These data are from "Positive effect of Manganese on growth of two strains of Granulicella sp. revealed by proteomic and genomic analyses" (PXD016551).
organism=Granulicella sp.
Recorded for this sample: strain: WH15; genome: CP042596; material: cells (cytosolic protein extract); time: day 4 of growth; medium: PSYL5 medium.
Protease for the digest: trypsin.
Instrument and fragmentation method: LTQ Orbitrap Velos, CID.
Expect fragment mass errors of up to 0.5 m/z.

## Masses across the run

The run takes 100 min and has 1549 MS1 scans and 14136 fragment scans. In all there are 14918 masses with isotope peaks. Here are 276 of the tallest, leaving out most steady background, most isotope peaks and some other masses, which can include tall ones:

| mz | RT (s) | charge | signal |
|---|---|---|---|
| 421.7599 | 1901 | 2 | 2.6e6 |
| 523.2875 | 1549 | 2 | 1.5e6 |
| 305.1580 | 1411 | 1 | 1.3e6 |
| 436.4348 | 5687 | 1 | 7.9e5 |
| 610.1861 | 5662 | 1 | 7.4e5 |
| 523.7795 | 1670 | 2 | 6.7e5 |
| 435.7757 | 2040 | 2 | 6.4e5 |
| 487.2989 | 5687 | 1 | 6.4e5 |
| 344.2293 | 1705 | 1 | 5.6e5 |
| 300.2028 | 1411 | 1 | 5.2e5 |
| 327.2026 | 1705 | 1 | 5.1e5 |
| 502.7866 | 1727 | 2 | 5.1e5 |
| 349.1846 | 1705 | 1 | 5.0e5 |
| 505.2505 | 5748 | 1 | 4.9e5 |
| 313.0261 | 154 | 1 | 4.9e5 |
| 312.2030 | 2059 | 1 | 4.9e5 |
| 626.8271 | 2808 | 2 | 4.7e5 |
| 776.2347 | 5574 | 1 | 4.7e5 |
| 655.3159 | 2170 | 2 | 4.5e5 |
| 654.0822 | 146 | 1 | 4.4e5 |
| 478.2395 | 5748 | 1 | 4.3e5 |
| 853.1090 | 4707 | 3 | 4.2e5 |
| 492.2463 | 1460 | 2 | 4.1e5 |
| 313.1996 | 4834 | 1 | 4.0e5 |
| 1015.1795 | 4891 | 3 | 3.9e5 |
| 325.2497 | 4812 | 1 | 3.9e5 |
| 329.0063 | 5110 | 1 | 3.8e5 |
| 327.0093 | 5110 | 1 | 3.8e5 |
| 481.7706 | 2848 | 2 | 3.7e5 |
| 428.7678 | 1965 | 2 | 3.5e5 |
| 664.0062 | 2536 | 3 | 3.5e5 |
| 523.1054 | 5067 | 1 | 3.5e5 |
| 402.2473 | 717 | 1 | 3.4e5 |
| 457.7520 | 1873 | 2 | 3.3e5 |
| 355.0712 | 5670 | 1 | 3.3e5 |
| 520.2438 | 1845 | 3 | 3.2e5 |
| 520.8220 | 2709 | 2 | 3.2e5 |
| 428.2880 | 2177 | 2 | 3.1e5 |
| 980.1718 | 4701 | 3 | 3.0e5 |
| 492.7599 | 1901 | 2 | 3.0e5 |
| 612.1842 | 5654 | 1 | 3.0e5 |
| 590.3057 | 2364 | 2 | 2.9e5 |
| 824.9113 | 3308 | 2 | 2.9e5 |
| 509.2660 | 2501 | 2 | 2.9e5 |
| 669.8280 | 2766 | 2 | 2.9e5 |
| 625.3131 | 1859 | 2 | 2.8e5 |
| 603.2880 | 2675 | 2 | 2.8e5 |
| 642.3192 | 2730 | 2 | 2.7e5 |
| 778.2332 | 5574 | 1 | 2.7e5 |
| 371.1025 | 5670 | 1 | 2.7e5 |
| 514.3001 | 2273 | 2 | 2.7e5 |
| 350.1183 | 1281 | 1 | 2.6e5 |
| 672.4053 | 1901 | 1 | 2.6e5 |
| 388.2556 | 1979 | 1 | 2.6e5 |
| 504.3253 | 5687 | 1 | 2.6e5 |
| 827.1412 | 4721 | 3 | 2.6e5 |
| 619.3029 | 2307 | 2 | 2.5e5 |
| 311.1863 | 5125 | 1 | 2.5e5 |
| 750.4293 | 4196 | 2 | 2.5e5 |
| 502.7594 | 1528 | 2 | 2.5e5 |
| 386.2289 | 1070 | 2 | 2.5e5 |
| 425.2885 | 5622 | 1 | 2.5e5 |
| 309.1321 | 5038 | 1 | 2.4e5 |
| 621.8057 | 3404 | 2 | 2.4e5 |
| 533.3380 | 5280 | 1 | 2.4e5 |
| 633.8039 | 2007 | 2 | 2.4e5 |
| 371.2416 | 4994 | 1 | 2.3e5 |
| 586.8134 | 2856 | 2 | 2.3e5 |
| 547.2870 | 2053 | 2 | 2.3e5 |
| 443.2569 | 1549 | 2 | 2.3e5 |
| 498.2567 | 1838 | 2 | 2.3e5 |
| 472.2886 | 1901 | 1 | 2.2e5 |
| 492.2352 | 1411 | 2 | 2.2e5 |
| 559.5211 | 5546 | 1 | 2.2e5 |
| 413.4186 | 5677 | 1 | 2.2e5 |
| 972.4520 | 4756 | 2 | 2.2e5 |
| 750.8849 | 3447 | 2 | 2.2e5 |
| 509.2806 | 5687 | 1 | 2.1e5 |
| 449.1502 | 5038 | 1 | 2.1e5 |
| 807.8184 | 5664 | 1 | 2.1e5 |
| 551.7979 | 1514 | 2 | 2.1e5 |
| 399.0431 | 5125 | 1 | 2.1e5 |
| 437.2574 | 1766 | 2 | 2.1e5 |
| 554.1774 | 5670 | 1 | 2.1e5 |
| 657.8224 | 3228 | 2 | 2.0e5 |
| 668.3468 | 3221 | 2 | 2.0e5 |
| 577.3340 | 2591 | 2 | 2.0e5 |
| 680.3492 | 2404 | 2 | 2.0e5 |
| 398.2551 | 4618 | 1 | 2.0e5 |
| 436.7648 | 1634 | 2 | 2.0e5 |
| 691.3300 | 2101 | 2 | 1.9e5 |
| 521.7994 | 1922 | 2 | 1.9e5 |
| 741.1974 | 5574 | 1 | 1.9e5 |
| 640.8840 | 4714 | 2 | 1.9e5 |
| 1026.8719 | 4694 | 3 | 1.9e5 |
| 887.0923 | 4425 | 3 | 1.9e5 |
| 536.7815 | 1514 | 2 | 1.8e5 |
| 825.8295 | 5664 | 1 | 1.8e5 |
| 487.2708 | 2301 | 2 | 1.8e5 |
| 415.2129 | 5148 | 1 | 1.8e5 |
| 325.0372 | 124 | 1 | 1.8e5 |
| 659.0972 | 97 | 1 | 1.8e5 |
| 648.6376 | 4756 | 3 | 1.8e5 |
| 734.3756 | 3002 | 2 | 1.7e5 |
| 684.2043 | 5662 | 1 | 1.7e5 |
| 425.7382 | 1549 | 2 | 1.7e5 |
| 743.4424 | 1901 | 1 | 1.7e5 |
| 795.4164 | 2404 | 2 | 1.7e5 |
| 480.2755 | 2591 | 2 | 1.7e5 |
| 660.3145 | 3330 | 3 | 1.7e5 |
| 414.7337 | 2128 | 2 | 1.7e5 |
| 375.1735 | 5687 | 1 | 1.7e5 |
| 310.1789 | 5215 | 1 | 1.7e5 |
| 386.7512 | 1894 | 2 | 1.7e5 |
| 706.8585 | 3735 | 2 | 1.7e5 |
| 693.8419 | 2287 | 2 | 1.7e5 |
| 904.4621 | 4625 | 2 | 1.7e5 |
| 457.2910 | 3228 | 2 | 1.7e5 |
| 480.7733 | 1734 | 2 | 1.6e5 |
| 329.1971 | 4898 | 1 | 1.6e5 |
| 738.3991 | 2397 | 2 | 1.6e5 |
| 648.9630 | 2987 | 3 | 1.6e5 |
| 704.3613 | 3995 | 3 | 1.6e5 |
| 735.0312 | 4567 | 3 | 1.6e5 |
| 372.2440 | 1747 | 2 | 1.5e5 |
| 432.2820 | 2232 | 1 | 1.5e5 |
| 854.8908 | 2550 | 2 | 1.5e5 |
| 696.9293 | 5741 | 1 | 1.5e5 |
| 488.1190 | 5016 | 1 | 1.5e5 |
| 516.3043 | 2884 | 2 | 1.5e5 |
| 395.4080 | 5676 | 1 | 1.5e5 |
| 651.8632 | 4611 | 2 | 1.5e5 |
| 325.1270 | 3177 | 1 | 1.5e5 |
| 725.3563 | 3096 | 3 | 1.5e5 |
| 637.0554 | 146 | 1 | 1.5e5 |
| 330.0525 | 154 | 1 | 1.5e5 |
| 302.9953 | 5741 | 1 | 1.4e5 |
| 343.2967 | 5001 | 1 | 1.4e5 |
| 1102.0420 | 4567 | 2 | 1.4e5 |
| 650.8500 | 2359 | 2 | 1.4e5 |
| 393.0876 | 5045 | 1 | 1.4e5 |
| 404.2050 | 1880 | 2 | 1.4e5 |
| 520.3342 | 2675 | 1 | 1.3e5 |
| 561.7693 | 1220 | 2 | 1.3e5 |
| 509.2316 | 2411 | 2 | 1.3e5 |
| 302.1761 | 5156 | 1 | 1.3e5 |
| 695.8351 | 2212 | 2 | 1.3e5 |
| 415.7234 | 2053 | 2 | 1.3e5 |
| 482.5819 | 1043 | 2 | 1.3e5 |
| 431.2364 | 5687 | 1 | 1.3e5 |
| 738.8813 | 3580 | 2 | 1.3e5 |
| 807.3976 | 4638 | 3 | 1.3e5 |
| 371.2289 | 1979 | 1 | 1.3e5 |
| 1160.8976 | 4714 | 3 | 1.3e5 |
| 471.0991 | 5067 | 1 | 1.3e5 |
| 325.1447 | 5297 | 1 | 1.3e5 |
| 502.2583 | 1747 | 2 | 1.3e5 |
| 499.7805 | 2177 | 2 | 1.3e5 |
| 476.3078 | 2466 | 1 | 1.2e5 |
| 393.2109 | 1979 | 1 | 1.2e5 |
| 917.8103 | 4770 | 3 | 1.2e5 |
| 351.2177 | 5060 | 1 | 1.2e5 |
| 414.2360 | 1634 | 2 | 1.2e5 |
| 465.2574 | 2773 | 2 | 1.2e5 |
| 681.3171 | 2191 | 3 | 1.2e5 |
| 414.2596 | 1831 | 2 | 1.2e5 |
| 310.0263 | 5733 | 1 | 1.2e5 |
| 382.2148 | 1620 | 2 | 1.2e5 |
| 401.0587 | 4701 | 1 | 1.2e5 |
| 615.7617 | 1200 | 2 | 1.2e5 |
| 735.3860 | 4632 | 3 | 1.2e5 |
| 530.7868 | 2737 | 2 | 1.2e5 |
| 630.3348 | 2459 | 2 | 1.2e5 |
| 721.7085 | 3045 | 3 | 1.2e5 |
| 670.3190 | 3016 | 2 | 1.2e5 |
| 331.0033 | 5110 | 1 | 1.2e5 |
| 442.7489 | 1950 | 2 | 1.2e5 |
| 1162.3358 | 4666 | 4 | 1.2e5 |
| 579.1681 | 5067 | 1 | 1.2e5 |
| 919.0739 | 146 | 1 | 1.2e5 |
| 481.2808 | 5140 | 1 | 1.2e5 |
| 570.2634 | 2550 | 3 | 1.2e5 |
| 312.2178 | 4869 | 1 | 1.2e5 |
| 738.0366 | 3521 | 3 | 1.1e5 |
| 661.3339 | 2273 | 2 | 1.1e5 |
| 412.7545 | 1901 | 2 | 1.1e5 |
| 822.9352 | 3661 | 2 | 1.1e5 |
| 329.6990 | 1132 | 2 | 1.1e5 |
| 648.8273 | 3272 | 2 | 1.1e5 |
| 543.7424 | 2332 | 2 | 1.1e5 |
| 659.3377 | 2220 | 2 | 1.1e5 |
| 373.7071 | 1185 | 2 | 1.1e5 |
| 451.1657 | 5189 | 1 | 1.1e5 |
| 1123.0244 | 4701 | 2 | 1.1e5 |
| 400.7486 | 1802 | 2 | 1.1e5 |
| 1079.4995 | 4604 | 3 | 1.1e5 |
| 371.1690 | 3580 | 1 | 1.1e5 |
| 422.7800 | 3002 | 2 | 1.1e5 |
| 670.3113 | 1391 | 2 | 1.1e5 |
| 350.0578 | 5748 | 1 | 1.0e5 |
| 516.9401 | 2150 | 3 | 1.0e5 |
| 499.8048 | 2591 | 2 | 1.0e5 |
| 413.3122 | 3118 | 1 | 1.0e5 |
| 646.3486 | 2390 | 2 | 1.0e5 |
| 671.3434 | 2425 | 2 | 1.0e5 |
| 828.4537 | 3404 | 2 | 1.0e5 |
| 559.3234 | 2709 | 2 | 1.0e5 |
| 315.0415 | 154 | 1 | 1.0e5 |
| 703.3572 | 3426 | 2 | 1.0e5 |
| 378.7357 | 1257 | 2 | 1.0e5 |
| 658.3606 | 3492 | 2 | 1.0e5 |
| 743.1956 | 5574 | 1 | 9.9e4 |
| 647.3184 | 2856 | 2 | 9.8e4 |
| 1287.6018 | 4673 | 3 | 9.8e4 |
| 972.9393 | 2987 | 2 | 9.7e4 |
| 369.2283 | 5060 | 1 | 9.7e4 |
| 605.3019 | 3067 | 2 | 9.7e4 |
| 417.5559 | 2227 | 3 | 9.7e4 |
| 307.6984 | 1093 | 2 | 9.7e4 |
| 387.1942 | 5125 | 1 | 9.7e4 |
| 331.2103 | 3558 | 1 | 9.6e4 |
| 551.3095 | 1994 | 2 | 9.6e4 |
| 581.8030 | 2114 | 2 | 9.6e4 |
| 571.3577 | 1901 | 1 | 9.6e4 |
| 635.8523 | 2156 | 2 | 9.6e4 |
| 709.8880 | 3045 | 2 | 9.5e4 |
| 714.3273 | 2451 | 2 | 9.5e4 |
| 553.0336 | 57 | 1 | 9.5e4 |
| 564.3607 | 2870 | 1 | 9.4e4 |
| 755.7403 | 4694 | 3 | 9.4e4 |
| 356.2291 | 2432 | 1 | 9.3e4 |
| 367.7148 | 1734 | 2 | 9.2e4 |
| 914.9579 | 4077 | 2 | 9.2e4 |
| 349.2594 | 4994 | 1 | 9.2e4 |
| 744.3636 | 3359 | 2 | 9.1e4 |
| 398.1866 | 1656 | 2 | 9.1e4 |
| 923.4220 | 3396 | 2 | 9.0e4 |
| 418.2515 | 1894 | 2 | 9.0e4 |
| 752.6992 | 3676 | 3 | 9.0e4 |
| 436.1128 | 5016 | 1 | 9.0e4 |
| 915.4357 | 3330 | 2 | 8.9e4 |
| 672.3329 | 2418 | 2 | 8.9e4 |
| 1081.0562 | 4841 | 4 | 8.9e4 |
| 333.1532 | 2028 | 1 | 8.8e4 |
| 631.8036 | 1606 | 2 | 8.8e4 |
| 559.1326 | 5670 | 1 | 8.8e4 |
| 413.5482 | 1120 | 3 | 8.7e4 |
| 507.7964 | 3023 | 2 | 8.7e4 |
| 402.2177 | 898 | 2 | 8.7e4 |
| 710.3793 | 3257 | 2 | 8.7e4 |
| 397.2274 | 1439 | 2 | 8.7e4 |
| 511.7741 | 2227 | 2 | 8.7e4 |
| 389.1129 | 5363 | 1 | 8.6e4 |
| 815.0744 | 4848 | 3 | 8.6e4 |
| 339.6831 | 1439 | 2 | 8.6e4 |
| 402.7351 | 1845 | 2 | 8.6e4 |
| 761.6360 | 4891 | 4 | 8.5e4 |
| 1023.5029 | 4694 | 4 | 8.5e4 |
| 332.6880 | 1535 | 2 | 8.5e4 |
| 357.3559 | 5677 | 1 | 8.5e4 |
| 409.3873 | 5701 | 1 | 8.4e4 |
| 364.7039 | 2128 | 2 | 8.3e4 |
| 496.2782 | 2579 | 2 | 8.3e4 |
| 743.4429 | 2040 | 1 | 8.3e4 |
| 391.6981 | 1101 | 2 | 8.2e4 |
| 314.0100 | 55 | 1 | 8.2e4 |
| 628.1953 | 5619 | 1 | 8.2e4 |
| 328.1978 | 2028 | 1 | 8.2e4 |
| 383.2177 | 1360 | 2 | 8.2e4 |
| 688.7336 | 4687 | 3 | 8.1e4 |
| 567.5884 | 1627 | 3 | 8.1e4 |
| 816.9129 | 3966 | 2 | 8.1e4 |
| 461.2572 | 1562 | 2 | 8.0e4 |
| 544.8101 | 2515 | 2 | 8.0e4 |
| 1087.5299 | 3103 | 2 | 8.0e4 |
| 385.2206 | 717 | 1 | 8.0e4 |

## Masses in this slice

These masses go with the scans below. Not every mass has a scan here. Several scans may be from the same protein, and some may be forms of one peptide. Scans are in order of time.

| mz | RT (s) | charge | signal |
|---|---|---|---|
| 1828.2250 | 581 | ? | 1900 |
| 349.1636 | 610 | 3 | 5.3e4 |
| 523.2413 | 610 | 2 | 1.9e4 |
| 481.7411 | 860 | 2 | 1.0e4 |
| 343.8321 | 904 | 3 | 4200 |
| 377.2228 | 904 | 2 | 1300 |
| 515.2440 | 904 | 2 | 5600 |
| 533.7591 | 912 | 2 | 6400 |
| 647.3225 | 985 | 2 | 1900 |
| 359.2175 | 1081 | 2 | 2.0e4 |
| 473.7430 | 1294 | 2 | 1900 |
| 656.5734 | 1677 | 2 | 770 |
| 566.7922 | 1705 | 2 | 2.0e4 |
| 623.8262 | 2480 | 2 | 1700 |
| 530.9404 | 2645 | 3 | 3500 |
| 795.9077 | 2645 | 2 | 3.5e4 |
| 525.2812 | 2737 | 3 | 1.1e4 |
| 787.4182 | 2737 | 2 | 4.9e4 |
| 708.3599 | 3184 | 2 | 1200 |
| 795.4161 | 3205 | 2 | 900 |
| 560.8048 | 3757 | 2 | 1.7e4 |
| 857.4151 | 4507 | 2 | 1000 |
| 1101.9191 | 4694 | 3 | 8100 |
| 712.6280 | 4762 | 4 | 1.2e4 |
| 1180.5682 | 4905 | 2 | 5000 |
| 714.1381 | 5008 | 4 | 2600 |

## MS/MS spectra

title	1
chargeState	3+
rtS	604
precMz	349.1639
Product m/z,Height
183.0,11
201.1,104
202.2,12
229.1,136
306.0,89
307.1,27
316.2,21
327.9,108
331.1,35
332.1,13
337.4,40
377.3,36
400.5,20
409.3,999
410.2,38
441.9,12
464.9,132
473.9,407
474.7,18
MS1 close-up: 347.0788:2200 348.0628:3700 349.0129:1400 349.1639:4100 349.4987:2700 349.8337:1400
ID: VEDAM[Oxidation]HATR - high, 90%
Source protein: Chaperonin GroEL (groEL, A0A7W8E5M3, Granulicella aggregans)
Peak assignments:
- 409.3: y7(2+)
- 473.9: y8(2+)
- 229.1: b2
- 464.9: y8-18(2+)
- 201.1: a2

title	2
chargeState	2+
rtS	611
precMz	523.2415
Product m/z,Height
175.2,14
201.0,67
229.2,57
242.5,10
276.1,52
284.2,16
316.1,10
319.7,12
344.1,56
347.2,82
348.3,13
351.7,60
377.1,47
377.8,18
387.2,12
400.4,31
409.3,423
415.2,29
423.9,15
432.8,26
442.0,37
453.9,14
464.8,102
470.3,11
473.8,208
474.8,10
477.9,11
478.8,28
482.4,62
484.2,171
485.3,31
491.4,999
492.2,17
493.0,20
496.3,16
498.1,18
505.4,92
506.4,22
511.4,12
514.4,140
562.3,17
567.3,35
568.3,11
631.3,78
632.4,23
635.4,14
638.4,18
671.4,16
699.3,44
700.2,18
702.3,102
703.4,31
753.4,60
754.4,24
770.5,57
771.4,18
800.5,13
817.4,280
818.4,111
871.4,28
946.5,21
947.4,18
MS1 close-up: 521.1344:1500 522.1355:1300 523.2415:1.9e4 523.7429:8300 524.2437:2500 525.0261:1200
The same neutral mass as scan 1, in a different charge state and at about the same time. The peaks in common include that scan's b2, y7(2+) and y8(2+).
ID: VEDAM[Oxidation]HATR - very high, 99%
Source protein: Chaperonin GroEL (groEL, A0A7W8E5M3, Granulicella aggregans)
Peak assignments:
- 409.3: y7(2+)
- 817.4: y7
- 473.8: y8(2+)
- 484.2: y4
- 514.4: prec-18(2+)
- 818.4: y7 iso1
- 702.3: y6
- 464.8: y8-18(2+)
- 347.2: y3
- 631.3: y5
- 201.0: a2
- 351.7: y6(2+)
- 229.2: b2
- 344.1: b3
- 276.1: y2
- 699.3: b6
- 485.3: y4 iso1
- 703.4: y6 iso1
- 415.2: b4
- 871.4: b8
- 632.4: y5 iso1
- 946.5: y8
- 700.2: b6 iso1

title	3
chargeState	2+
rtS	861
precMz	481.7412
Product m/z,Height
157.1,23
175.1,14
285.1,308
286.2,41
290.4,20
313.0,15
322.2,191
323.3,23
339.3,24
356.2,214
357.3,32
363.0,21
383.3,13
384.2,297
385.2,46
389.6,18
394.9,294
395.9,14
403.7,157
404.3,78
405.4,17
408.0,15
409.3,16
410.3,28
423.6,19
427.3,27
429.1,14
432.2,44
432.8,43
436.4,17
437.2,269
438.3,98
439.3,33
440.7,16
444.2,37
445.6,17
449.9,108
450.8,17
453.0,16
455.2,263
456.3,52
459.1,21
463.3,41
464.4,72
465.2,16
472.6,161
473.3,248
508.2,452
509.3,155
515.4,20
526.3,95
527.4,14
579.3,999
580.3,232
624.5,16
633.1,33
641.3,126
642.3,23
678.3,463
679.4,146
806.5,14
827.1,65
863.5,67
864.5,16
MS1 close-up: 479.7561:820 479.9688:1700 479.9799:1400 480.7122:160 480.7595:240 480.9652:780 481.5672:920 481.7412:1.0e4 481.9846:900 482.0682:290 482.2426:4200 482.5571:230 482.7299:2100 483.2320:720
ID: VGQVAADM[Oxidation]R - very high, 99%
Source protein: Large ribosomal subunit protein uL6 (rplF, A0A4Q0SVQ7, Granulicella sibirica)
Peak assignments:
- 579.3: y5
- 678.3: y6
- 508.2: y4
- 285.1: b3
- 384.2: b4
- 394.9: y7-18(2+)
- 437.2: y3
- 455.2: b5
- 580.3: y5 iso1
- 356.2: a4
- 322.2: y2
- 472.6: prec-18(2+)
- 403.7: y7(2+)
- 679.4: y6 iso1
- 641.3: b7
- 526.3: b6
- 863.5: y8
- 456.3: b5 iso1
- 385.2: b4 iso1
- 432.2: y8(2+)
- 427.3: a5
- 642.3: b7 iso1
- 864.5: y8 iso1
- 175.1: y1
- 527.4: b6 iso1

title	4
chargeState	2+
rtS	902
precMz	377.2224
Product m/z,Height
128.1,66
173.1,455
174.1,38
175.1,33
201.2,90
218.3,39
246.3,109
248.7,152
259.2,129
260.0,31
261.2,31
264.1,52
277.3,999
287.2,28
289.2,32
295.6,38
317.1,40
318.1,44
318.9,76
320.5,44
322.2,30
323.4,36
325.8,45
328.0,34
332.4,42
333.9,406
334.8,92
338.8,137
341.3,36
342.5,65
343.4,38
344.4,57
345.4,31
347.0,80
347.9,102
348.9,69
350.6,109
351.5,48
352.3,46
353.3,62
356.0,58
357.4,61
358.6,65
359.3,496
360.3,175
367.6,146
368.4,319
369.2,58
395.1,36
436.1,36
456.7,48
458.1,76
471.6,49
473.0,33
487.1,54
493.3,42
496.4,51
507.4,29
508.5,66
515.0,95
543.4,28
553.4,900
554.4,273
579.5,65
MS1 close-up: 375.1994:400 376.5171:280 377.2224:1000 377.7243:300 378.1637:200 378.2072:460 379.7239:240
ID: SIGHIAR - high, 95%
Source protein: Non-specific DNA-binding protein Dps / Iron-binding ferritin-like antioxidant protein / Ferroxidase (GRAN_1446, A0A4Q0T8T5, Granulicella sibirica)
Peak assignments:
- 277.3: y5(2+)
- 553.4: y5
- 359.3: y3
- 173.1: a2
- 333.9: y6(2+)
- 368.4: prec-18(2+)
- 554.4: y5 iso1
- 360.3: y3 iso1
- 248.7: y4(2+)
- 246.3: y2
- 201.2: b2
- 579.5: b6
- 496.4: y4
- 341.3: y3-18

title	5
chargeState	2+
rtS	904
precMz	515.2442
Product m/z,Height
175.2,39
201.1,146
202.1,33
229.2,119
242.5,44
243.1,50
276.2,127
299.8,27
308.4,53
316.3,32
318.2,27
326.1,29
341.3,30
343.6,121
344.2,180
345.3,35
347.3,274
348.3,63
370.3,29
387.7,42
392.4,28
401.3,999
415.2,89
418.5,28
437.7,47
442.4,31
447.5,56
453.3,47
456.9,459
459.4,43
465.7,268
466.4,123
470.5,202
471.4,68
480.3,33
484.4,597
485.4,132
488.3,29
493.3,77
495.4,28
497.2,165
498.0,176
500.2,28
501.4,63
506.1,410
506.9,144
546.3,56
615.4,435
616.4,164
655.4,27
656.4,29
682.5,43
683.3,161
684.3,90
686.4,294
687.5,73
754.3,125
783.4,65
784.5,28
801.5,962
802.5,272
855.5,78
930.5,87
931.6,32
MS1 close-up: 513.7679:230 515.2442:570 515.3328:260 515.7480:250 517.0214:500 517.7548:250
Against scan 2, this peptide measures about 15.99 Da lighter. Shared peaks include that scan's b2, b3, b4, y2, y3 and y4. Moved by the same mass: that scan's b6 to 683.3, b8 to 855.5, y5 to 615.4, y6 to 686.4, y7 to 801.5.
ID: VEDAMHATR - very high, 99%
Source protein: Chaperonin GroEL (groEL, A0A7W8E5M3, Granulicella aggregans)
Peak assignments:
- 401.3: y7(2+)
- 801.5: y7
- 484.4: y4
- 456.9: y8-18(2+)
- 615.4: y5
- 506.1: prec-18(2+)
- 686.4: y6
- 347.3: y3
- 802.5: y7 iso1
- 344.2: b3
- 616.4: y5 iso1
- 683.3: b6
- 201.1: a2
- 485.4: y4 iso1
- 276.2: y2
- 754.3: b7
- 229.2: b2
- 684.3: b6 iso1
- 415.2: b4
- 930.5: y8
- 855.5: b8
- 687.5: y6 iso1
- 783.4: y7-18
- 546.3: b5
- 175.2: y1
- 931.6: y8 iso1
- 316.3: a3
- 326.1: b3-18

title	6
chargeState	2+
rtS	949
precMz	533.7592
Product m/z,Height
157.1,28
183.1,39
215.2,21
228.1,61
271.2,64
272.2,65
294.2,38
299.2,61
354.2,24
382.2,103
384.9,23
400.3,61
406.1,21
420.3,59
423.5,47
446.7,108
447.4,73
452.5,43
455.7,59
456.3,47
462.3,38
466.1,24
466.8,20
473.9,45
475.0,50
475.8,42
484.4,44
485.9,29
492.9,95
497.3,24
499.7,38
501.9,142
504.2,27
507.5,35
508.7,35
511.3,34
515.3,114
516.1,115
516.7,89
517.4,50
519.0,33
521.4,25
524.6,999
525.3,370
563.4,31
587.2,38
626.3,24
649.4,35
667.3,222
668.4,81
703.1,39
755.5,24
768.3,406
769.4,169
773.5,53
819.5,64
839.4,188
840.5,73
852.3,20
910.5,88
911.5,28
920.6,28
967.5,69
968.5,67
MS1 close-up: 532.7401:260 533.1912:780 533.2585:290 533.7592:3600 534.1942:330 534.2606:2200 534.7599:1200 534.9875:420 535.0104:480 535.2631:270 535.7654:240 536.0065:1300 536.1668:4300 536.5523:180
ID: VGAATE[Methyl]TEM[Oxidation]K - high, 85%
Source protein: Chaperonin GroEL (groEL, A0A7W8E5M3, Granulicella aggregans)
Peak assignments:
- 524.6: prec-18(2+)
- 768.3: y6
- 667.3: y5
- 839.4: y7
- 769.4: y6 iso1
- 515.3: a6
- 446.7: y8-18(2+)
- 382.2: b5-18
- 910.5: y8
- 668.4: y5 iso1
- 840.5: y7 iso1
- 967.5: y9
- 271.2: a4
- 400.3: b5
- 299.2: b4
- 228.1: b3
- 773.5: b8
- 294.2: y2
- 157.1: b2
- 911.5: y8 iso1
- 626.3: b7-18

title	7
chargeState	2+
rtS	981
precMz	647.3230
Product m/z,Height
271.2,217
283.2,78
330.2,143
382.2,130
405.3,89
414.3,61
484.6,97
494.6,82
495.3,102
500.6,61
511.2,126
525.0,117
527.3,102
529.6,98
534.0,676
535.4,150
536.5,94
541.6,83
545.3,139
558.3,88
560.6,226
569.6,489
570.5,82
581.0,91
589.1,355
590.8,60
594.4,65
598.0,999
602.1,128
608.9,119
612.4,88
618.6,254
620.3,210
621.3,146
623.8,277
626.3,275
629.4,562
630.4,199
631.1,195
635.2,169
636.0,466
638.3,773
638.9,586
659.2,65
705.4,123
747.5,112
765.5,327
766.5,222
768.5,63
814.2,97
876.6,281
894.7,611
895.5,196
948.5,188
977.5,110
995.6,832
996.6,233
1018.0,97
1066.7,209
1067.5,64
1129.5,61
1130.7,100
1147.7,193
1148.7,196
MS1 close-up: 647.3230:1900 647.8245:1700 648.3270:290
Compared with scan 6, this peptide measures about 227.13 Da heavier. Moved by the same mass: that scan's y5 to 894.7 (y7 here), y6 to 995.6 (y8 here), y7 to 1066.7 (y9 here).
ID: VGAATETEMKEK - very high, 99%
Source protein: Chaperonin GroEL (groEL, A0A7W8E5M3, Granulicella aggregans)
Peak assignments:
- 598.0: y11(2+)
- 995.6: y8
- 638.3: prec-18(2+)
- 534.0: y9(2+)
- 894.7: y7
- 569.6: y10(2+)
- 589.1: y11-18(2+)
- 765.5: y6
- 996.6: y8 iso1
- 271.2: a4
- 1066.7: y9
- 895.5: y7 iso1
- 1147.7: b11
- 535.4: y4
- 747.5: y6-18
- 1130.7: b11-17
- 612.4: b7-18
- 1067.5: y9 iso1

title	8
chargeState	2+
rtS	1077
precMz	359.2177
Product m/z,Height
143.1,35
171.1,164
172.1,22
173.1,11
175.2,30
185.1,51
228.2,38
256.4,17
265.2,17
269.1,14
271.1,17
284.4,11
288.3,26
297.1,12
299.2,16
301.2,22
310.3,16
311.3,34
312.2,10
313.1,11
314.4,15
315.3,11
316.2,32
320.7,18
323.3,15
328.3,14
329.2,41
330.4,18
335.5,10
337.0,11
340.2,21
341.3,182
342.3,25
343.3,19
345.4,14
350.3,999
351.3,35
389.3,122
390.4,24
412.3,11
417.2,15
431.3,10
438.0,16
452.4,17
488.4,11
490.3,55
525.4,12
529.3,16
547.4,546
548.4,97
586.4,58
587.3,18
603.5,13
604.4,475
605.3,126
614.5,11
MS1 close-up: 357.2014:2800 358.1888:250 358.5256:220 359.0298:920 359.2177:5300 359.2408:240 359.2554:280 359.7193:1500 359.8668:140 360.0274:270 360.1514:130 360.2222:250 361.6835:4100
ID: IGGTTLR - low, 50% or LGGTTIR - low, 50%
Mass alone cannot separate the I and L versions.
Source protein: Non-specific DNA-binding protein Dps / Iron-binding ferritin-like antioxidant protein / Ferroxidase (GRAN_1446, A0A4Q0T8T5, Granulicella sibirica)
Peak assignments under the best match:
- 350.3: prec-18(2+)
- 547.4: y5
- 604.4: y6
- 171.1: b2
- 605.3: y6 iso1
- 389.3: y3
- 548.4: y5 iso1
- 586.4: y6-18
- 490.3: y4
- 329.2: b4
- 228.2: b3
- 143.1: a2
- 311.3: b4-18
- 175.2: y1
- 288.3: y2
- 390.4: y3 iso1
- 301.2: a4

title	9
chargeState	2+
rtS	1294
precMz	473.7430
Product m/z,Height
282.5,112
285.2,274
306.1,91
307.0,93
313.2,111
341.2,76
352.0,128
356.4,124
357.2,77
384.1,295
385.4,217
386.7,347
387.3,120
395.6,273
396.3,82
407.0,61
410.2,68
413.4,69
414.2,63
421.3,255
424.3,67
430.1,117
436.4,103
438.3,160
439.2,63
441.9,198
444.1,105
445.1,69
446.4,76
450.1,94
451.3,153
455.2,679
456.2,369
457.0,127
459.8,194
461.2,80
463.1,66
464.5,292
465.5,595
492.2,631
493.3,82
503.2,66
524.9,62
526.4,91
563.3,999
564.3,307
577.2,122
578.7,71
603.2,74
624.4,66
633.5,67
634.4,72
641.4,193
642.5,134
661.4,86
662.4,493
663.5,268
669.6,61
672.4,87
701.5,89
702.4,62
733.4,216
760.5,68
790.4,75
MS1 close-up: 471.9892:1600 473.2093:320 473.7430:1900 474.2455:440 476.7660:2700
Compared with scan 3, this peptide measures about 16.00 Da lighter. Shared peaks include that scan's b3, b4, b5, b6 and b7. Moved by the same mass: that scan's y2 to 306.1, y3 to 421.3, y4 to 492.2, y5 to 563.3, y6 to 662.4.
ID: VGQVAADMR - very high, 99%
Source protein: Large ribosomal subunit protein uL6 (rplF, A0A4Q0SVQ7, Granulicella sibirica)
Peak assignments:
- 563.3: y5
- 455.2: b5
- 492.2: y4
- 662.4: y6
- 564.3: y5 iso1
- 384.1: b4
- 285.2: b3
- 663.5: y6 iso1
- 421.3: y3
- 641.4: b7
- 438.3: b5-17
- 306.1: y2
- 526.4: b6
- 493.3: y4 iso1
- 790.4: y7
- 424.3: y8(2+)
- 624.4: b7-17
- 439.2: b5-17 iso1

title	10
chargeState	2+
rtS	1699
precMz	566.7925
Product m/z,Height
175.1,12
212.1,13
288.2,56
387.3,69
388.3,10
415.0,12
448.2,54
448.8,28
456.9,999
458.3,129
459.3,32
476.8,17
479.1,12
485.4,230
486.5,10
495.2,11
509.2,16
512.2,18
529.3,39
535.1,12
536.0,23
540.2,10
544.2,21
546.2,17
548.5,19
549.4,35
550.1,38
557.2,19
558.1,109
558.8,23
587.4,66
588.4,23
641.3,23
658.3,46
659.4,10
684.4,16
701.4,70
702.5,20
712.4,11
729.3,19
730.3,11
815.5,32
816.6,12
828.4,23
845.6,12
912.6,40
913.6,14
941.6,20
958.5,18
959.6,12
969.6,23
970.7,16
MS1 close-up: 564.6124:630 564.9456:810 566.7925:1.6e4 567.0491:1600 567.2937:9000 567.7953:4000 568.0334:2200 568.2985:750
ID: YGPNNEAVIR - very high, 99%
Source protein: Small ribosomal subunit protein uS8 (rpsH, A0A4Q0SXL3, Granulicella sibirica)
Peak assignments:
- 456.9: y8(2+)
- 485.4: y9(2+)
- 458.3: y4
- 558.1: prec-18(2+)
- 701.4: y6
- 387.3: y3
- 587.4: y5
- 288.2: y2
- 658.3: b6-17
- 912.6: y8
- 529.3: b5-17
- 815.5: y7
- 459.3: y4 iso1
- 969.6: y9
- 588.4: y5 iso1
- 828.4: b8-17
- 702.5: y6 iso1
- 970.7: y9 iso1
- 913.6: y8 iso1
- 816.6: y7 iso1
- 659.4: b6-17 iso1
- 388.3: y3 iso1

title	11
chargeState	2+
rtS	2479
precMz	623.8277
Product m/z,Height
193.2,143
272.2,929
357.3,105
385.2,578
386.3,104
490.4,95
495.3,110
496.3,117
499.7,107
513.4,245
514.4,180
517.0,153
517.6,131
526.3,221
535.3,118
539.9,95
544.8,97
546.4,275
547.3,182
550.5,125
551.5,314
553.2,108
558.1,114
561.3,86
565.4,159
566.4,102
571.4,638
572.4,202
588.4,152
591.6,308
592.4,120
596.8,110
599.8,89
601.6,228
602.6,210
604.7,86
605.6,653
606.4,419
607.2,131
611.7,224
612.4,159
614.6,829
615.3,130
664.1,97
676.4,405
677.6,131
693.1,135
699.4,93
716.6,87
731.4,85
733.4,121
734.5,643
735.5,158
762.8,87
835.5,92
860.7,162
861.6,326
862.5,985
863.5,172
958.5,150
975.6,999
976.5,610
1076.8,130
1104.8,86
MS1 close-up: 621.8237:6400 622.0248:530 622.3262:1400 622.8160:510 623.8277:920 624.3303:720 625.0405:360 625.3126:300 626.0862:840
ID: AAELQYGEIPR - very high, 99%
Source protein: a variant or close relative of Chaperone protein ClpB (clpB, A0A7W8E2M2, Granulicella aggregans)
Peak assignments:
- 975.6: y8
- 862.5: y7
- 272.2: y2 or b3
- 614.6: prec-18(2+)
- 734.5: y6
- 571.4: y5
- 976.5: y8 iso1
- 385.2: b4 or y3
- 676.4: b6
- 513.4: b5
- 572.4: y5 iso1
- 863.5: y7 iso1
- 735.5: y6 iso1
- 588.4: y10(2+)
- 958.5: b9-17 or y8-17
- 677.6: b6 iso1
- 733.4: b7
- 496.3: b5-17 or y4-18
- 495.3: b5-18
- 357.3: a4
- 1104.8: y9

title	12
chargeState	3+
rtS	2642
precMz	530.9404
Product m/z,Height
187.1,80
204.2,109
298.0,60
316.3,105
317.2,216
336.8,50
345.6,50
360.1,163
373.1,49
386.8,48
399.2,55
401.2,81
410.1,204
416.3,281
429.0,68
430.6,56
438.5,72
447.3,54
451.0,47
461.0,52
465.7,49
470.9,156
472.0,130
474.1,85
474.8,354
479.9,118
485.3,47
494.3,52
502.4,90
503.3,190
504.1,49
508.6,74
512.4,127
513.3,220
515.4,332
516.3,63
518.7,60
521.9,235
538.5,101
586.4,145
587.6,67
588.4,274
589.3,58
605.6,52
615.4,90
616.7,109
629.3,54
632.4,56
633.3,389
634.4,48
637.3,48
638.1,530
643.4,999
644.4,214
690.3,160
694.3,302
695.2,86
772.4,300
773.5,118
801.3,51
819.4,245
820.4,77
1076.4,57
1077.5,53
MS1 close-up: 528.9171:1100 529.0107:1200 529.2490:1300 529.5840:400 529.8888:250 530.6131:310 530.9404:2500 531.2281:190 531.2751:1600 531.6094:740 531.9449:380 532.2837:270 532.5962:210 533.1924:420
ID: M[Oxidation]IVSN[Deamidated]AGEEGAVVIGK - high, 95%
Source protein: Chaperonin GroEL (groEL, A0A7W8E5M3, Granulicella aggregans)
Peak assignments:
- 643.4: y7
- 638.1: b13(2+)
- 633.3: b6
- 474.8: b9(2+)
- 515.4: y5
- 694.3: b14(2+)
- 772.4: y8
- 416.3: y4
- 588.4: b12(2+)
- 819.4: b8
- 317.2: y3
- 644.4: y7 iso1
- 410.1: b8(2+)
- 503.3: b10(2+)
- 360.1: b3
- 690.3: b7
- 470.9: y10-18(2+)
- 586.4: y6
- 773.5: y8 iso1
- 479.9: y10(2+)
- 204.2: y2
- 616.7: y13(2+)
- 401.2: b8-18(2+)
- 187.1: y2-17
- 820.4: b8 iso1
- 516.3: y5 iso1
- 1076.4: b11
- 447.3: b4
- 494.3: b10-18(2+)
- 801.3: b8-18
- 386.8: y8(2+)
- 634.4: b6 iso1

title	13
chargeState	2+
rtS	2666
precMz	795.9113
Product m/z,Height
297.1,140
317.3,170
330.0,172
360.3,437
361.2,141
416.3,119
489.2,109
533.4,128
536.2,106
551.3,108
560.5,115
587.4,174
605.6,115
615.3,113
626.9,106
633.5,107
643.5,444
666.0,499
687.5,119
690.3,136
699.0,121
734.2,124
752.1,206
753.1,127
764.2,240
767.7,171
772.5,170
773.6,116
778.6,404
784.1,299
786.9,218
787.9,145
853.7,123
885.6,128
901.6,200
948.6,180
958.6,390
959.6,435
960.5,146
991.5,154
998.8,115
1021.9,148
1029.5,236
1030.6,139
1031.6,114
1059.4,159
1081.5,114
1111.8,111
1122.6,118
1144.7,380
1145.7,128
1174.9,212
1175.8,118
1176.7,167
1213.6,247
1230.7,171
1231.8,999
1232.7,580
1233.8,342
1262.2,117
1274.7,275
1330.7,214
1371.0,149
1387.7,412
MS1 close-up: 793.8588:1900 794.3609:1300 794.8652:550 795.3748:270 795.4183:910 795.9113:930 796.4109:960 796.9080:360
Same neutral mass as scan 12, in a different charge state and at about the same time. The peaks in common include scan 12's b3, b6, b7, y3, y4, y7 and y8.
ID: M[Oxidation]IVSN[Deamidated]AGEEGAVVIGK - high, 95%
Source protein: Chaperonin GroEL (groEL, A0A7W8E5M3, Granulicella aggregans)
Peak assignments:
- 1231.8: y13
- 1232.7: y13 iso1
- 666.0: y14(2+)
- 643.5: y7
- 360.3: b3
- 1387.7: b14
- 958.6: y10
- 1144.7: y12
- 1274.7: b13
- 1029.5: y11
- 786.9: prec-18(2+)
- 1330.7: y14
- 901.6: y9
- 317.3: y3
- 772.5: y8
- 1059.4: b11-17
- 361.2: b3 iso1
- 1030.6: y11 iso1
- 690.3: b7
- 1145.7: y12 iso1
- 416.3: y4
- 615.3: b6-18
- 633.5: b6

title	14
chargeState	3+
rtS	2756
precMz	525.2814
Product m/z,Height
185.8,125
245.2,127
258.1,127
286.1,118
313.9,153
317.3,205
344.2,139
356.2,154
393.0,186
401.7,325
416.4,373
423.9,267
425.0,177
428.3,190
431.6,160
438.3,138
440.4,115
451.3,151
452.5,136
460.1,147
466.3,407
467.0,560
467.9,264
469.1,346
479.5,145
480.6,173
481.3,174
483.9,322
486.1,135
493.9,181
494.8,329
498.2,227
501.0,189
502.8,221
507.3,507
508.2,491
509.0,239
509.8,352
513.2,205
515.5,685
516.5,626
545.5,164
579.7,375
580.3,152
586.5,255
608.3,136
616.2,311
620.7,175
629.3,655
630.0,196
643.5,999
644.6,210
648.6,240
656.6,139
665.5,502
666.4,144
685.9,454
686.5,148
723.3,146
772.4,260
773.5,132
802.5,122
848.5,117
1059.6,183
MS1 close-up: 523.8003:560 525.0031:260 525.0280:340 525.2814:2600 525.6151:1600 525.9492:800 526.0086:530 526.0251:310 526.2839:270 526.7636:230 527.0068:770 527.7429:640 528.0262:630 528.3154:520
Against scan 12, the neutral mass is about 16.98 Da lighter. Recurring here: that scan's y3, y4, y6, y7 and y8. Moved by the same mass, divided by the ion's charge: scan 12's b8 to 802.5, b8(2+) to 401.7, b9(2+) to 466.3, b10(2+) to 494.8, b11 to 1059.6.
ID: MIVSNAGEEGAVVIGK - very high, 99%
Source protein: Chaperonin GroEL (groEL, A0A7W8E5M3, Granulicella aggregans)
Peak assignments:
- 643.5: y7
- 515.5: y5 or y11(2+)
- 629.3: b13(2+)
- 665.5: y14(2+)
- 685.9: b14(2+)
- 466.3: b9(2+)
- 579.7: b12(2+)
- 416.4: y4
- 494.8: b10(2+)
- 401.7: b8(2+)
- 616.2: y13(2+)
- 772.4: y8
- 586.5: y6
- 644.6: y7 iso1
- 317.3: y3
- 393.0: b8-18(2+)
- 1059.6: b11
- 545.5: b5
- 451.3: y9(2+)
- 344.2: b3
- 773.5: y8 iso1
- 245.2: b2
- 802.5: b8

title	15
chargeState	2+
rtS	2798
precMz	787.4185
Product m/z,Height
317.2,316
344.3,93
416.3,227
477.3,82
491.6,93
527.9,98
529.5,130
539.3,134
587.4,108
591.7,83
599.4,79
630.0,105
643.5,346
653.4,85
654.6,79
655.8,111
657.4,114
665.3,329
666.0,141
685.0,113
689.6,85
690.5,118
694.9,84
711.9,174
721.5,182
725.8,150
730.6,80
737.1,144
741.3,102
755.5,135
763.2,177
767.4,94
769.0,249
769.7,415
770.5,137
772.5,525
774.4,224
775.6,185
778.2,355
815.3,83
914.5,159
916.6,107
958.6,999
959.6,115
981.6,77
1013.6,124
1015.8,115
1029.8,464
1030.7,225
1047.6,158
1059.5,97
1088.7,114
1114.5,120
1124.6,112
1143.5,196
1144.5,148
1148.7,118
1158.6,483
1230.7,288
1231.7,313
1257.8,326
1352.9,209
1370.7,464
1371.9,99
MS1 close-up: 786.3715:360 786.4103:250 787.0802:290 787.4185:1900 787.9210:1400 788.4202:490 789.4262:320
The same neutral mass as scan 14, at another charge. Recurring here: scan 14's b3, b11, y3, y4, y7, y8 and y14(2+).
ID: MIVSNAGEEGAVVIGK - very high, 99%
Source protein: Chaperonin GroEL (groEL, A0A7W8E5M3, Granulicella aggregans)
Peak assignments:
- 958.6: y10
- 772.5: y8
- 1158.6: b12
- 1370.7: b14
- 1029.8: y11
- 778.2: prec-18(2+)
- 643.5: y7
- 665.3: y14(2+)
- 1257.8: b13
- 317.2: y3
- 1230.7: y13
- 416.3: y4
- 1030.7: y11 iso1
- 774.4: a8
- 914.5: b9-17
- 755.5: y8-17
- 959.6: y10 iso1
- 1371.9: b14 iso1
- 1059.5: b11
- 344.3: b3
- 599.4: b6-17

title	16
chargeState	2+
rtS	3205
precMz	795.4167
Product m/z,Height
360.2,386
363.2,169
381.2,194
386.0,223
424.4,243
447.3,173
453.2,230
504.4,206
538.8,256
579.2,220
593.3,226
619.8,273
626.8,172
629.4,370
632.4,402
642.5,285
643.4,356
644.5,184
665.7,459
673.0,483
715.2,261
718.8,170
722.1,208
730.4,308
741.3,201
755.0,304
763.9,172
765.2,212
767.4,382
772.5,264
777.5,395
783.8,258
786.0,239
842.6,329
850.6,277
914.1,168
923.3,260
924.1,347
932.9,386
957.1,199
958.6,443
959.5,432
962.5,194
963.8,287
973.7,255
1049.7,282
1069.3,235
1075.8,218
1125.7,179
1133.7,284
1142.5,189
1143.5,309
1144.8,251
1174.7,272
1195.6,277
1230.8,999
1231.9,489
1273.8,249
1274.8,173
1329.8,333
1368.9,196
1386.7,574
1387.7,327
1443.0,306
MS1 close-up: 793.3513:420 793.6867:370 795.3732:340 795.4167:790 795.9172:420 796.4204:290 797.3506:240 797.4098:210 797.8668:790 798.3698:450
Against scan 12, this peptide measures about 0.98 Da lighter. The peaks in common include scan 12's b3, b4, y7 and y8.
ID: M[Oxidation]IVSNAGEEGAVVIGK - very high, 99%
Source protein: Chaperonin GroEL (groEL, A0A7W8E5M3, Granulicella aggregans)
Peak assignments:
- 1230.8: y13
- 1386.7: b14
- 1231.9: y13 iso1
- 665.7: y14(2+)
- 958.6: y10
- 632.4: b6
- 360.2: b3
- 643.4: y7
- 1329.8: y14
- 1387.7: b14 iso1
- 1143.5: y12
- 1443.0: y15
- 1174.7: b12
- 772.5: y8
- 1273.8: b13
- 722.1: y15(2+)
- 1368.9: b14-18
- 644.5: y7 iso1
- 1125.7: y12-18
- 447.3: b4
- 1274.8: b13 iso1

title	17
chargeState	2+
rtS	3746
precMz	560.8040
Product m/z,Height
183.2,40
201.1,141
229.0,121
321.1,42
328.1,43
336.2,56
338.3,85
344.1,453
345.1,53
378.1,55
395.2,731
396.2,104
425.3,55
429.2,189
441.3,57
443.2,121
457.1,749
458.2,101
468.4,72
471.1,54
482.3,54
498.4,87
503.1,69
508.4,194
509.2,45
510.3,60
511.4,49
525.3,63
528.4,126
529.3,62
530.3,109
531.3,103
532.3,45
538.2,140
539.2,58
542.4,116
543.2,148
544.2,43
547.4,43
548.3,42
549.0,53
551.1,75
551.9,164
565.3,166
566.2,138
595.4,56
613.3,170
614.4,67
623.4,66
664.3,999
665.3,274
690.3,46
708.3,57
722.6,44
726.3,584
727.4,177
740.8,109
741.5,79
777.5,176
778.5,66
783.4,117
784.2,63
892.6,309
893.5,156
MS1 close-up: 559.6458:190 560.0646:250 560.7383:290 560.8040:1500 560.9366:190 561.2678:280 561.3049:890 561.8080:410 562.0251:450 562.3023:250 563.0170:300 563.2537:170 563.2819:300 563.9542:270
ID: DIDIVGIGYR - very high, 99%
Source protein: Large ribosomal subunit protein uL6 (rplF, A0A4Q0SVQ7, Granulicella sibirica)
Peak assignments:
- 664.3: y6
- 457.1: b4
- 395.2: y3
- 726.3: b7
- 344.1: b3
- 892.6: y8
- 665.3: y6 iso1
- 508.4: y4
- 429.2: a4
- 727.4: b7 iso1
- 777.5: y7
- 613.3: b6
- 565.3: y5
- 551.9: prec-18(2+)
- 893.5: y8 iso1
- 201.1: a2
- 538.2: b5-18
- 229.0: b2
- 783.4: b8
- 396.2: y3 iso1
- 458.2: b4 iso1
- 338.3: y2
- 614.4: b6 iso1
- 778.5: y7 iso1
- 784.2: b8 iso1
- 539.2: b5-18 iso1
- 708.3: b7-18
- 378.1: y3-17
- 509.2: y4 iso1
- 321.1: y2-17

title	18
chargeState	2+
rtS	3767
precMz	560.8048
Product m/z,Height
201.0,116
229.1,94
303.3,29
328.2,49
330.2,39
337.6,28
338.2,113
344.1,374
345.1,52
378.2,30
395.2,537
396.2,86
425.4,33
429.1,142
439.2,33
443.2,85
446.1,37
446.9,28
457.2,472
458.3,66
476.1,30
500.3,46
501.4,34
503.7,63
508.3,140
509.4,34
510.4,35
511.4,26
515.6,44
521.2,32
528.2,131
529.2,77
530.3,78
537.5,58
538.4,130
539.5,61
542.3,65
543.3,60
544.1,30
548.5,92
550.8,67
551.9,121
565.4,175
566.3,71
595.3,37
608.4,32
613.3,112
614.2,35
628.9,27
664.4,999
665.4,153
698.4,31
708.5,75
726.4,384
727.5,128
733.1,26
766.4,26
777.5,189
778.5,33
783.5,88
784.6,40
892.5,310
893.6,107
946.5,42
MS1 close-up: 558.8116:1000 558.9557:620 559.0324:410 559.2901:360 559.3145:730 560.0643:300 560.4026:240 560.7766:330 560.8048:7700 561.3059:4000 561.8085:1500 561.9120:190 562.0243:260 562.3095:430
Same precursor as scan 17 and at about the same time. Recurring here: that scan's b8, y2, y3, y4, y5, y6, y7 and y8.
ID: DIDIVGIGYR - very high, 99%
Source protein: Large ribosomal subunit protein uL6 (rplF, A0A4Q0SVQ7, Granulicella sibirica)
Peak assignments:
- 664.4: y6
- 395.2: y3
- 457.2: b4
- 726.4: b7
- 344.1: b3
- 892.5: y8
- 777.5: y7
- 565.4: y5
- 665.4: y6 iso1
- 508.3: y4
- 727.5: b7 iso1
- 551.9: prec-18(2+)
- 201.0: a2
- 338.2: y2
- 613.3: b6
- 893.6: y8 iso1
- 229.1: b2
- 783.5: b8
- 396.2: y3 iso1
- 566.3: y5 iso1
- 458.3: b4 iso1
- 946.5: b9
- 784.6: b8 iso1
- 595.3: b6-18
- 614.2: b6 iso1
- 509.4: y4 iso1
- 439.2: b4-18
- 778.5: y7 iso1
- 698.4: a7
- 378.2: y3-17

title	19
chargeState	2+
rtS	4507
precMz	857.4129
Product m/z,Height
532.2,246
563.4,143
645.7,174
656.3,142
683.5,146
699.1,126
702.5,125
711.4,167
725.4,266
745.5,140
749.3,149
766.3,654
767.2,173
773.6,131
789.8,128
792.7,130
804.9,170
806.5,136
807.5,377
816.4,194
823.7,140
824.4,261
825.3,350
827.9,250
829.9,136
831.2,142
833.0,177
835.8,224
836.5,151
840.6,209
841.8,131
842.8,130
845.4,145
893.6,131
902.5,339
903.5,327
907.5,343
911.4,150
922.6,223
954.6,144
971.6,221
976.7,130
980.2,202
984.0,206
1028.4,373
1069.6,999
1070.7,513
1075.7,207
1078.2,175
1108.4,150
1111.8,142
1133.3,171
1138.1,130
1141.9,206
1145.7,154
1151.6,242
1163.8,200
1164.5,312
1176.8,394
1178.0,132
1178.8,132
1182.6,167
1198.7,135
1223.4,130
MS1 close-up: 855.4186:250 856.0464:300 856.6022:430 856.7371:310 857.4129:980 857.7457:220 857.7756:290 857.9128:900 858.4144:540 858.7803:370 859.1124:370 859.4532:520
ID: ALAEFLFDDEASMVR - high, 90%
Source protein: Chaperone protein ClpB (clpB, A0A7W8E2M2, Granulicella aggregans)
Peak assignments:
- 1069.6: y9
- 1070.7: y9 iso1
- 807.5: y7
- 907.5: b8
- 532.2: b5
- 1151.6: b10
- 922.6: y8
- 1182.6: y10
- 563.4: y5

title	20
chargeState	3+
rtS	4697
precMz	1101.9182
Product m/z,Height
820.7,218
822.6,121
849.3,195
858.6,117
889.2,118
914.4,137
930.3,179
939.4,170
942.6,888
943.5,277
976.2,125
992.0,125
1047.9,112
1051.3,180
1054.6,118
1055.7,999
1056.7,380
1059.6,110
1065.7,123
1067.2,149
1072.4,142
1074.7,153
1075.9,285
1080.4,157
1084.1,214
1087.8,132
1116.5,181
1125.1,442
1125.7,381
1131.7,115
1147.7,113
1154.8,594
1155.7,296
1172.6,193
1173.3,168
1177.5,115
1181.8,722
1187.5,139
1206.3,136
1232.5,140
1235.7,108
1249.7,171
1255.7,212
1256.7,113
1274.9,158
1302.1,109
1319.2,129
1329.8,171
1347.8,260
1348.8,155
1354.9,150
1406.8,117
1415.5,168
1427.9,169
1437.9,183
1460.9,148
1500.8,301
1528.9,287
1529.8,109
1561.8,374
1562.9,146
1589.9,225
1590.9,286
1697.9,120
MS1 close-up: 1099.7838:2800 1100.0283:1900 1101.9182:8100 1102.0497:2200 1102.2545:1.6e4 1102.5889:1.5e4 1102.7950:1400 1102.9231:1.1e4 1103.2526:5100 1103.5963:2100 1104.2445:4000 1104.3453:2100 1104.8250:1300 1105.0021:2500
ID: LGQITDYDKLSIEIWTN[Deamidated]GTVLPADALGLSAK - moderate, 75%
Source protein: DNA-directed RNA polymerase subunit alpha (rpoA, A0A7W7ZA92, Granulicella aggregans), if the peptide is right
Peak assignments:
- 1055.7: y11
- 942.6: y10
- 1181.8: b21(2+)
- 1154.8: y12
- 1125.1: b20(2+)
- 1056.7: y11 iso1
- 1500.8: b28(2+)
- 1155.7: y12 iso1
- 1528.9: y16
- 1075.9: b19(2+)
- 943.5: y10 iso1
- 1347.8: b12
- 1589.9: b14
- 1255.7: y13
- 1329.8: b12-18 or y25-18(2+)
- 939.4: b16(2+)
- 1427.9: y15
- 1415.5: b26(2+)
- 1348.8: b12 iso1
- 1697.9: y17-17
- 1256.7: y13 iso1
- 1147.7: b10
- 1529.8: y16 iso1

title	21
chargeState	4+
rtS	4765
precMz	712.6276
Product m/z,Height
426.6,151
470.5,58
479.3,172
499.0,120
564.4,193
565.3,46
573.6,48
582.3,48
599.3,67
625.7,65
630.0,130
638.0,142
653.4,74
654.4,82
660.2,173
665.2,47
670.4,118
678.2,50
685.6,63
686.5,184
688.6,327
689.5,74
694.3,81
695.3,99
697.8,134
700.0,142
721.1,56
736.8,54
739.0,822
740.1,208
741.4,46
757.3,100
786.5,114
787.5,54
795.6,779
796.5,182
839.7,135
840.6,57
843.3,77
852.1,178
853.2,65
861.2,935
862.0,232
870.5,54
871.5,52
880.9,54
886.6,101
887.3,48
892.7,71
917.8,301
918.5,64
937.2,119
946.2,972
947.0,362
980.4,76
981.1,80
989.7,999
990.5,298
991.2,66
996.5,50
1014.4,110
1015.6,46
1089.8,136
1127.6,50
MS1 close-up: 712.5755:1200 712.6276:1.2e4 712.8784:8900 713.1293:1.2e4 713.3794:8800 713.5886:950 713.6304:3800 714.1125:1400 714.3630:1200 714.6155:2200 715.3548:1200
ID: TALQNASSIAGLMLTTEAMISEIPEKK - high, 85%
Source protein: Chaperonin GroEL (groEL, A0A7W8E5M3, Granulicella aggregans)
Peak assignments:
- 946.2: y17(2+)
- 861.2: y15(2+)
- 739.0: y13(2+)
- 795.6: y14(2+)
- 688.6: y12(2+)
- 917.8: y16(2+)
- 686.5: b14(2+) or b7
- 852.1: b17(2+) or y15-18(2+)
- 638.0: y11(2+)
- 630.0: b13(2+)
- 937.2: y17-18(2+)
- 786.5: y14-18(2+)
- 1014.4: b11
- 886.6: b9
- 599.3: b6
- 996.5: b11-18
- 582.3: b6-17
- 1015.6: b11 iso1

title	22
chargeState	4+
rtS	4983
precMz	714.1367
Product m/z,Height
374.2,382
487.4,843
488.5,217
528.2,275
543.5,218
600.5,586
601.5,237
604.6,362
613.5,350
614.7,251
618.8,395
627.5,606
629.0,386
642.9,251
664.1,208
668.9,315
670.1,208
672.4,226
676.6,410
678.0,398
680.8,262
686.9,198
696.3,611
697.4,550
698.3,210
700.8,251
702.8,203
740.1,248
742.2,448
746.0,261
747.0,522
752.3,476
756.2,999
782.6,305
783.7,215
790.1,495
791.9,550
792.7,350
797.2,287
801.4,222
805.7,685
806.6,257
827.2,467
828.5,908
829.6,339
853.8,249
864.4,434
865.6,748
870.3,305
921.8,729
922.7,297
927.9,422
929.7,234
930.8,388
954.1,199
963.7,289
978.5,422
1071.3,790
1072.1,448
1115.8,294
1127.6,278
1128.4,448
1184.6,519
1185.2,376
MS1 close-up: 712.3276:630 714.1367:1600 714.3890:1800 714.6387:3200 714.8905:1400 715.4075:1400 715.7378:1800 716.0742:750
ID: IEGVLHEFQSITGVVEDATDIILNLK - high, 90%
Source protein: DNA-directed RNA polymerase subunit alpha (rpoA, A0A7W7ZA92, Granulicella aggregans)
Peak assignments:
- 756.2: b14(2+)
- 828.5: y7
- 487.4: y4
- 1071.3: b20(2+)
- 805.7: b15(2+)
- 627.5: b11(2+)
- 600.5: y5
- 1184.6: b22(2+)
- 927.9: b17(2+)
- 678.0: b12(2+)
- 374.2: y3
- 829.6: y7 iso1
- 870.3: b16(2+)
- 1115.8: y10
- 1127.6: b21(2+)
- 601.5: y5 iso1
- 929.7: y8
- 672.4: y12(2+)
- 801.4: y15(2+)
- 488.5: y4 iso1
- 954.1: b18-18(2+)

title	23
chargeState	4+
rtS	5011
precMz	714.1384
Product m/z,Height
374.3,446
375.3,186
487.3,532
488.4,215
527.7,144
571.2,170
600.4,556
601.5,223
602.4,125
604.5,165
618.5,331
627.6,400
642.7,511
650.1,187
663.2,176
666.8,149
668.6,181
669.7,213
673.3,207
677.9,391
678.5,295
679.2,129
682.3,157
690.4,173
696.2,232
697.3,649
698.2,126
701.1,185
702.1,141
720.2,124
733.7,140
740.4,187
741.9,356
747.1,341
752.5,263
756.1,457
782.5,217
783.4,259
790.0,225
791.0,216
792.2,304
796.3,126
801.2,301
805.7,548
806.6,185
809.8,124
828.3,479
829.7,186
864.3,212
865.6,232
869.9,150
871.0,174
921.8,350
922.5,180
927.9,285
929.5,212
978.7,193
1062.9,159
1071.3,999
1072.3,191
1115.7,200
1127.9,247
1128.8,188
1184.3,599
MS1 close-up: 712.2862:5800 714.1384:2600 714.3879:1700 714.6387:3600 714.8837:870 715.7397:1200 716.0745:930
Same precursor as scan 22 and at about the same time. The peaks in common include scan 22's b22(2+), y3, y4, y5, y7, y8, y10 and y15(2+).
ID: IEGVLHEFQSITGVVEDATDIILNLK - very high, 99%
Source protein: DNA-directed RNA polymerase subunit alpha (rpoA, A0A7W7ZA92, Granulicella aggregans)
Peak assignments:
- 1071.3: b20(2+)
- 1184.3: b22(2+)
- 600.4: y5
- 805.7: b15(2+)
- 487.3: y4
- 828.3: y7
- 756.1: b14(2+)
- 374.3: y3
- 627.6: b11(2+)
- 677.9: b12(2+)
- 747.1: b14-18(2+)
- 801.2: y15(2+)
- 927.9: b17(2+)
- 1127.9: b21(2+)
- 601.5: y5 iso1
- 488.4: y4 iso1
- 929.5: y8
- 1115.7: y10
- 869.9: b16(2+)

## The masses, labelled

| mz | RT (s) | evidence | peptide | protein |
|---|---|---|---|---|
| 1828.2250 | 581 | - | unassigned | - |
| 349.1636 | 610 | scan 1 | VEDAM[Oxidation]HATR | groEL |
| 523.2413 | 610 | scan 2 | VEDAM[Oxidation]HATR | groEL |
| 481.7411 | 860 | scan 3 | VGQVAADM[Oxidation]R | rplF |
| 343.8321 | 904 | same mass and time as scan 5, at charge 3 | VEDAMHATR | groEL |
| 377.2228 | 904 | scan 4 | SIGHIAR | Non-specific DNA-binding protein Dps / Iron-binding ferritin-like antioxidant protein / Ferroxidase (A0A4Q0T8T5) |
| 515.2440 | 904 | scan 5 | VEDAMHATR | groEL |
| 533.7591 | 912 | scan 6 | VGAATE[Methyl]TEM[Oxidation]K | groEL |
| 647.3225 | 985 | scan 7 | VGAATETEMKEK | groEL |
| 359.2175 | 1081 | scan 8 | IGGTTLR (I or L uncertain) | Non-specific DNA-binding protein Dps / Iron-binding ferritin-like antioxidant protein / Ferroxidase (A0A4Q0T8T5) |
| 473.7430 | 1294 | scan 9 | VGQVAADMR | rplF |
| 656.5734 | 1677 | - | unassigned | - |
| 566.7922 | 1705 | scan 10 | YGPNNEAVIR | rpsH |
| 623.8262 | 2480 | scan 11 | AAELQYGEIPR | a variant or close relative of clpB |
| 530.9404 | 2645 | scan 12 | M[Oxidation]IVSN[Deamidated]AGEEGAVVIGK | groEL |
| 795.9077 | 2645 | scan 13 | M[Oxidation]IVSN[Deamidated]AGEEGAVVIGK | groEL |
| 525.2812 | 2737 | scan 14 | MIVSNAGEEGAVVIGK | groEL |
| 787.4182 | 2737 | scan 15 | MIVSNAGEEGAVVIGK | groEL |
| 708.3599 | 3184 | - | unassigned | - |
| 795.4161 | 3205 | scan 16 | M[Oxidation]IVSNAGEEGAVVIGK | groEL |
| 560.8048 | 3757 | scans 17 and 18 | DIDIVGIGYR | rplF |
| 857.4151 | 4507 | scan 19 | ALAEFLFDDEASMVR | clpB |
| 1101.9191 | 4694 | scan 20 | LGQITDYDKLSIEIWTN[Deamidated]GTVLPADALGLSAK (uncertain) | rpoA, if the peptide is right |
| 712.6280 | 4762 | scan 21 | TALQNASSIAGLMLTTEAMISEIPEKK | groEL |
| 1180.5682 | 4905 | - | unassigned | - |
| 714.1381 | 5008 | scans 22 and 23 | IEGVLHEFQSITGVVEDATDIILNLK | rpoA |

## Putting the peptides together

- Scans 1, 2, 5, 6, 7, 12, 13, 14, 15, 16 and 21: 5 peptides of Chaperonin GroEL (groEL, A0A7W8E5M3, Granulicella aggregans). These scans cover residues 390-401, 405-413, 463-478 and 513-539 of its 557 residues.
- Scans 3, 9, 17 and 18: 2 peptides of Large ribosomal subunit protein uL6 (rplF, A0A4Q0SVQ7, Granulicella sibirica). These scans cover residues 84-93 and 141-149 of its 179 residues.
- Scans 4 and 8: 2 peptides of Non-specific DNA-binding protein Dps / Iron-binding ferritin-like antioxidant protein / Ferroxidase (GRAN_1446, A0A4Q0T8T5, Granulicella sibirica). These scans cover residues 89-102 of its 173 residues.
- Scans 11 and 19: 2 peptides of Chaperone protein ClpB (clpB, A0A7W8E2M2, Granulicella aggregans) or of its close relatives.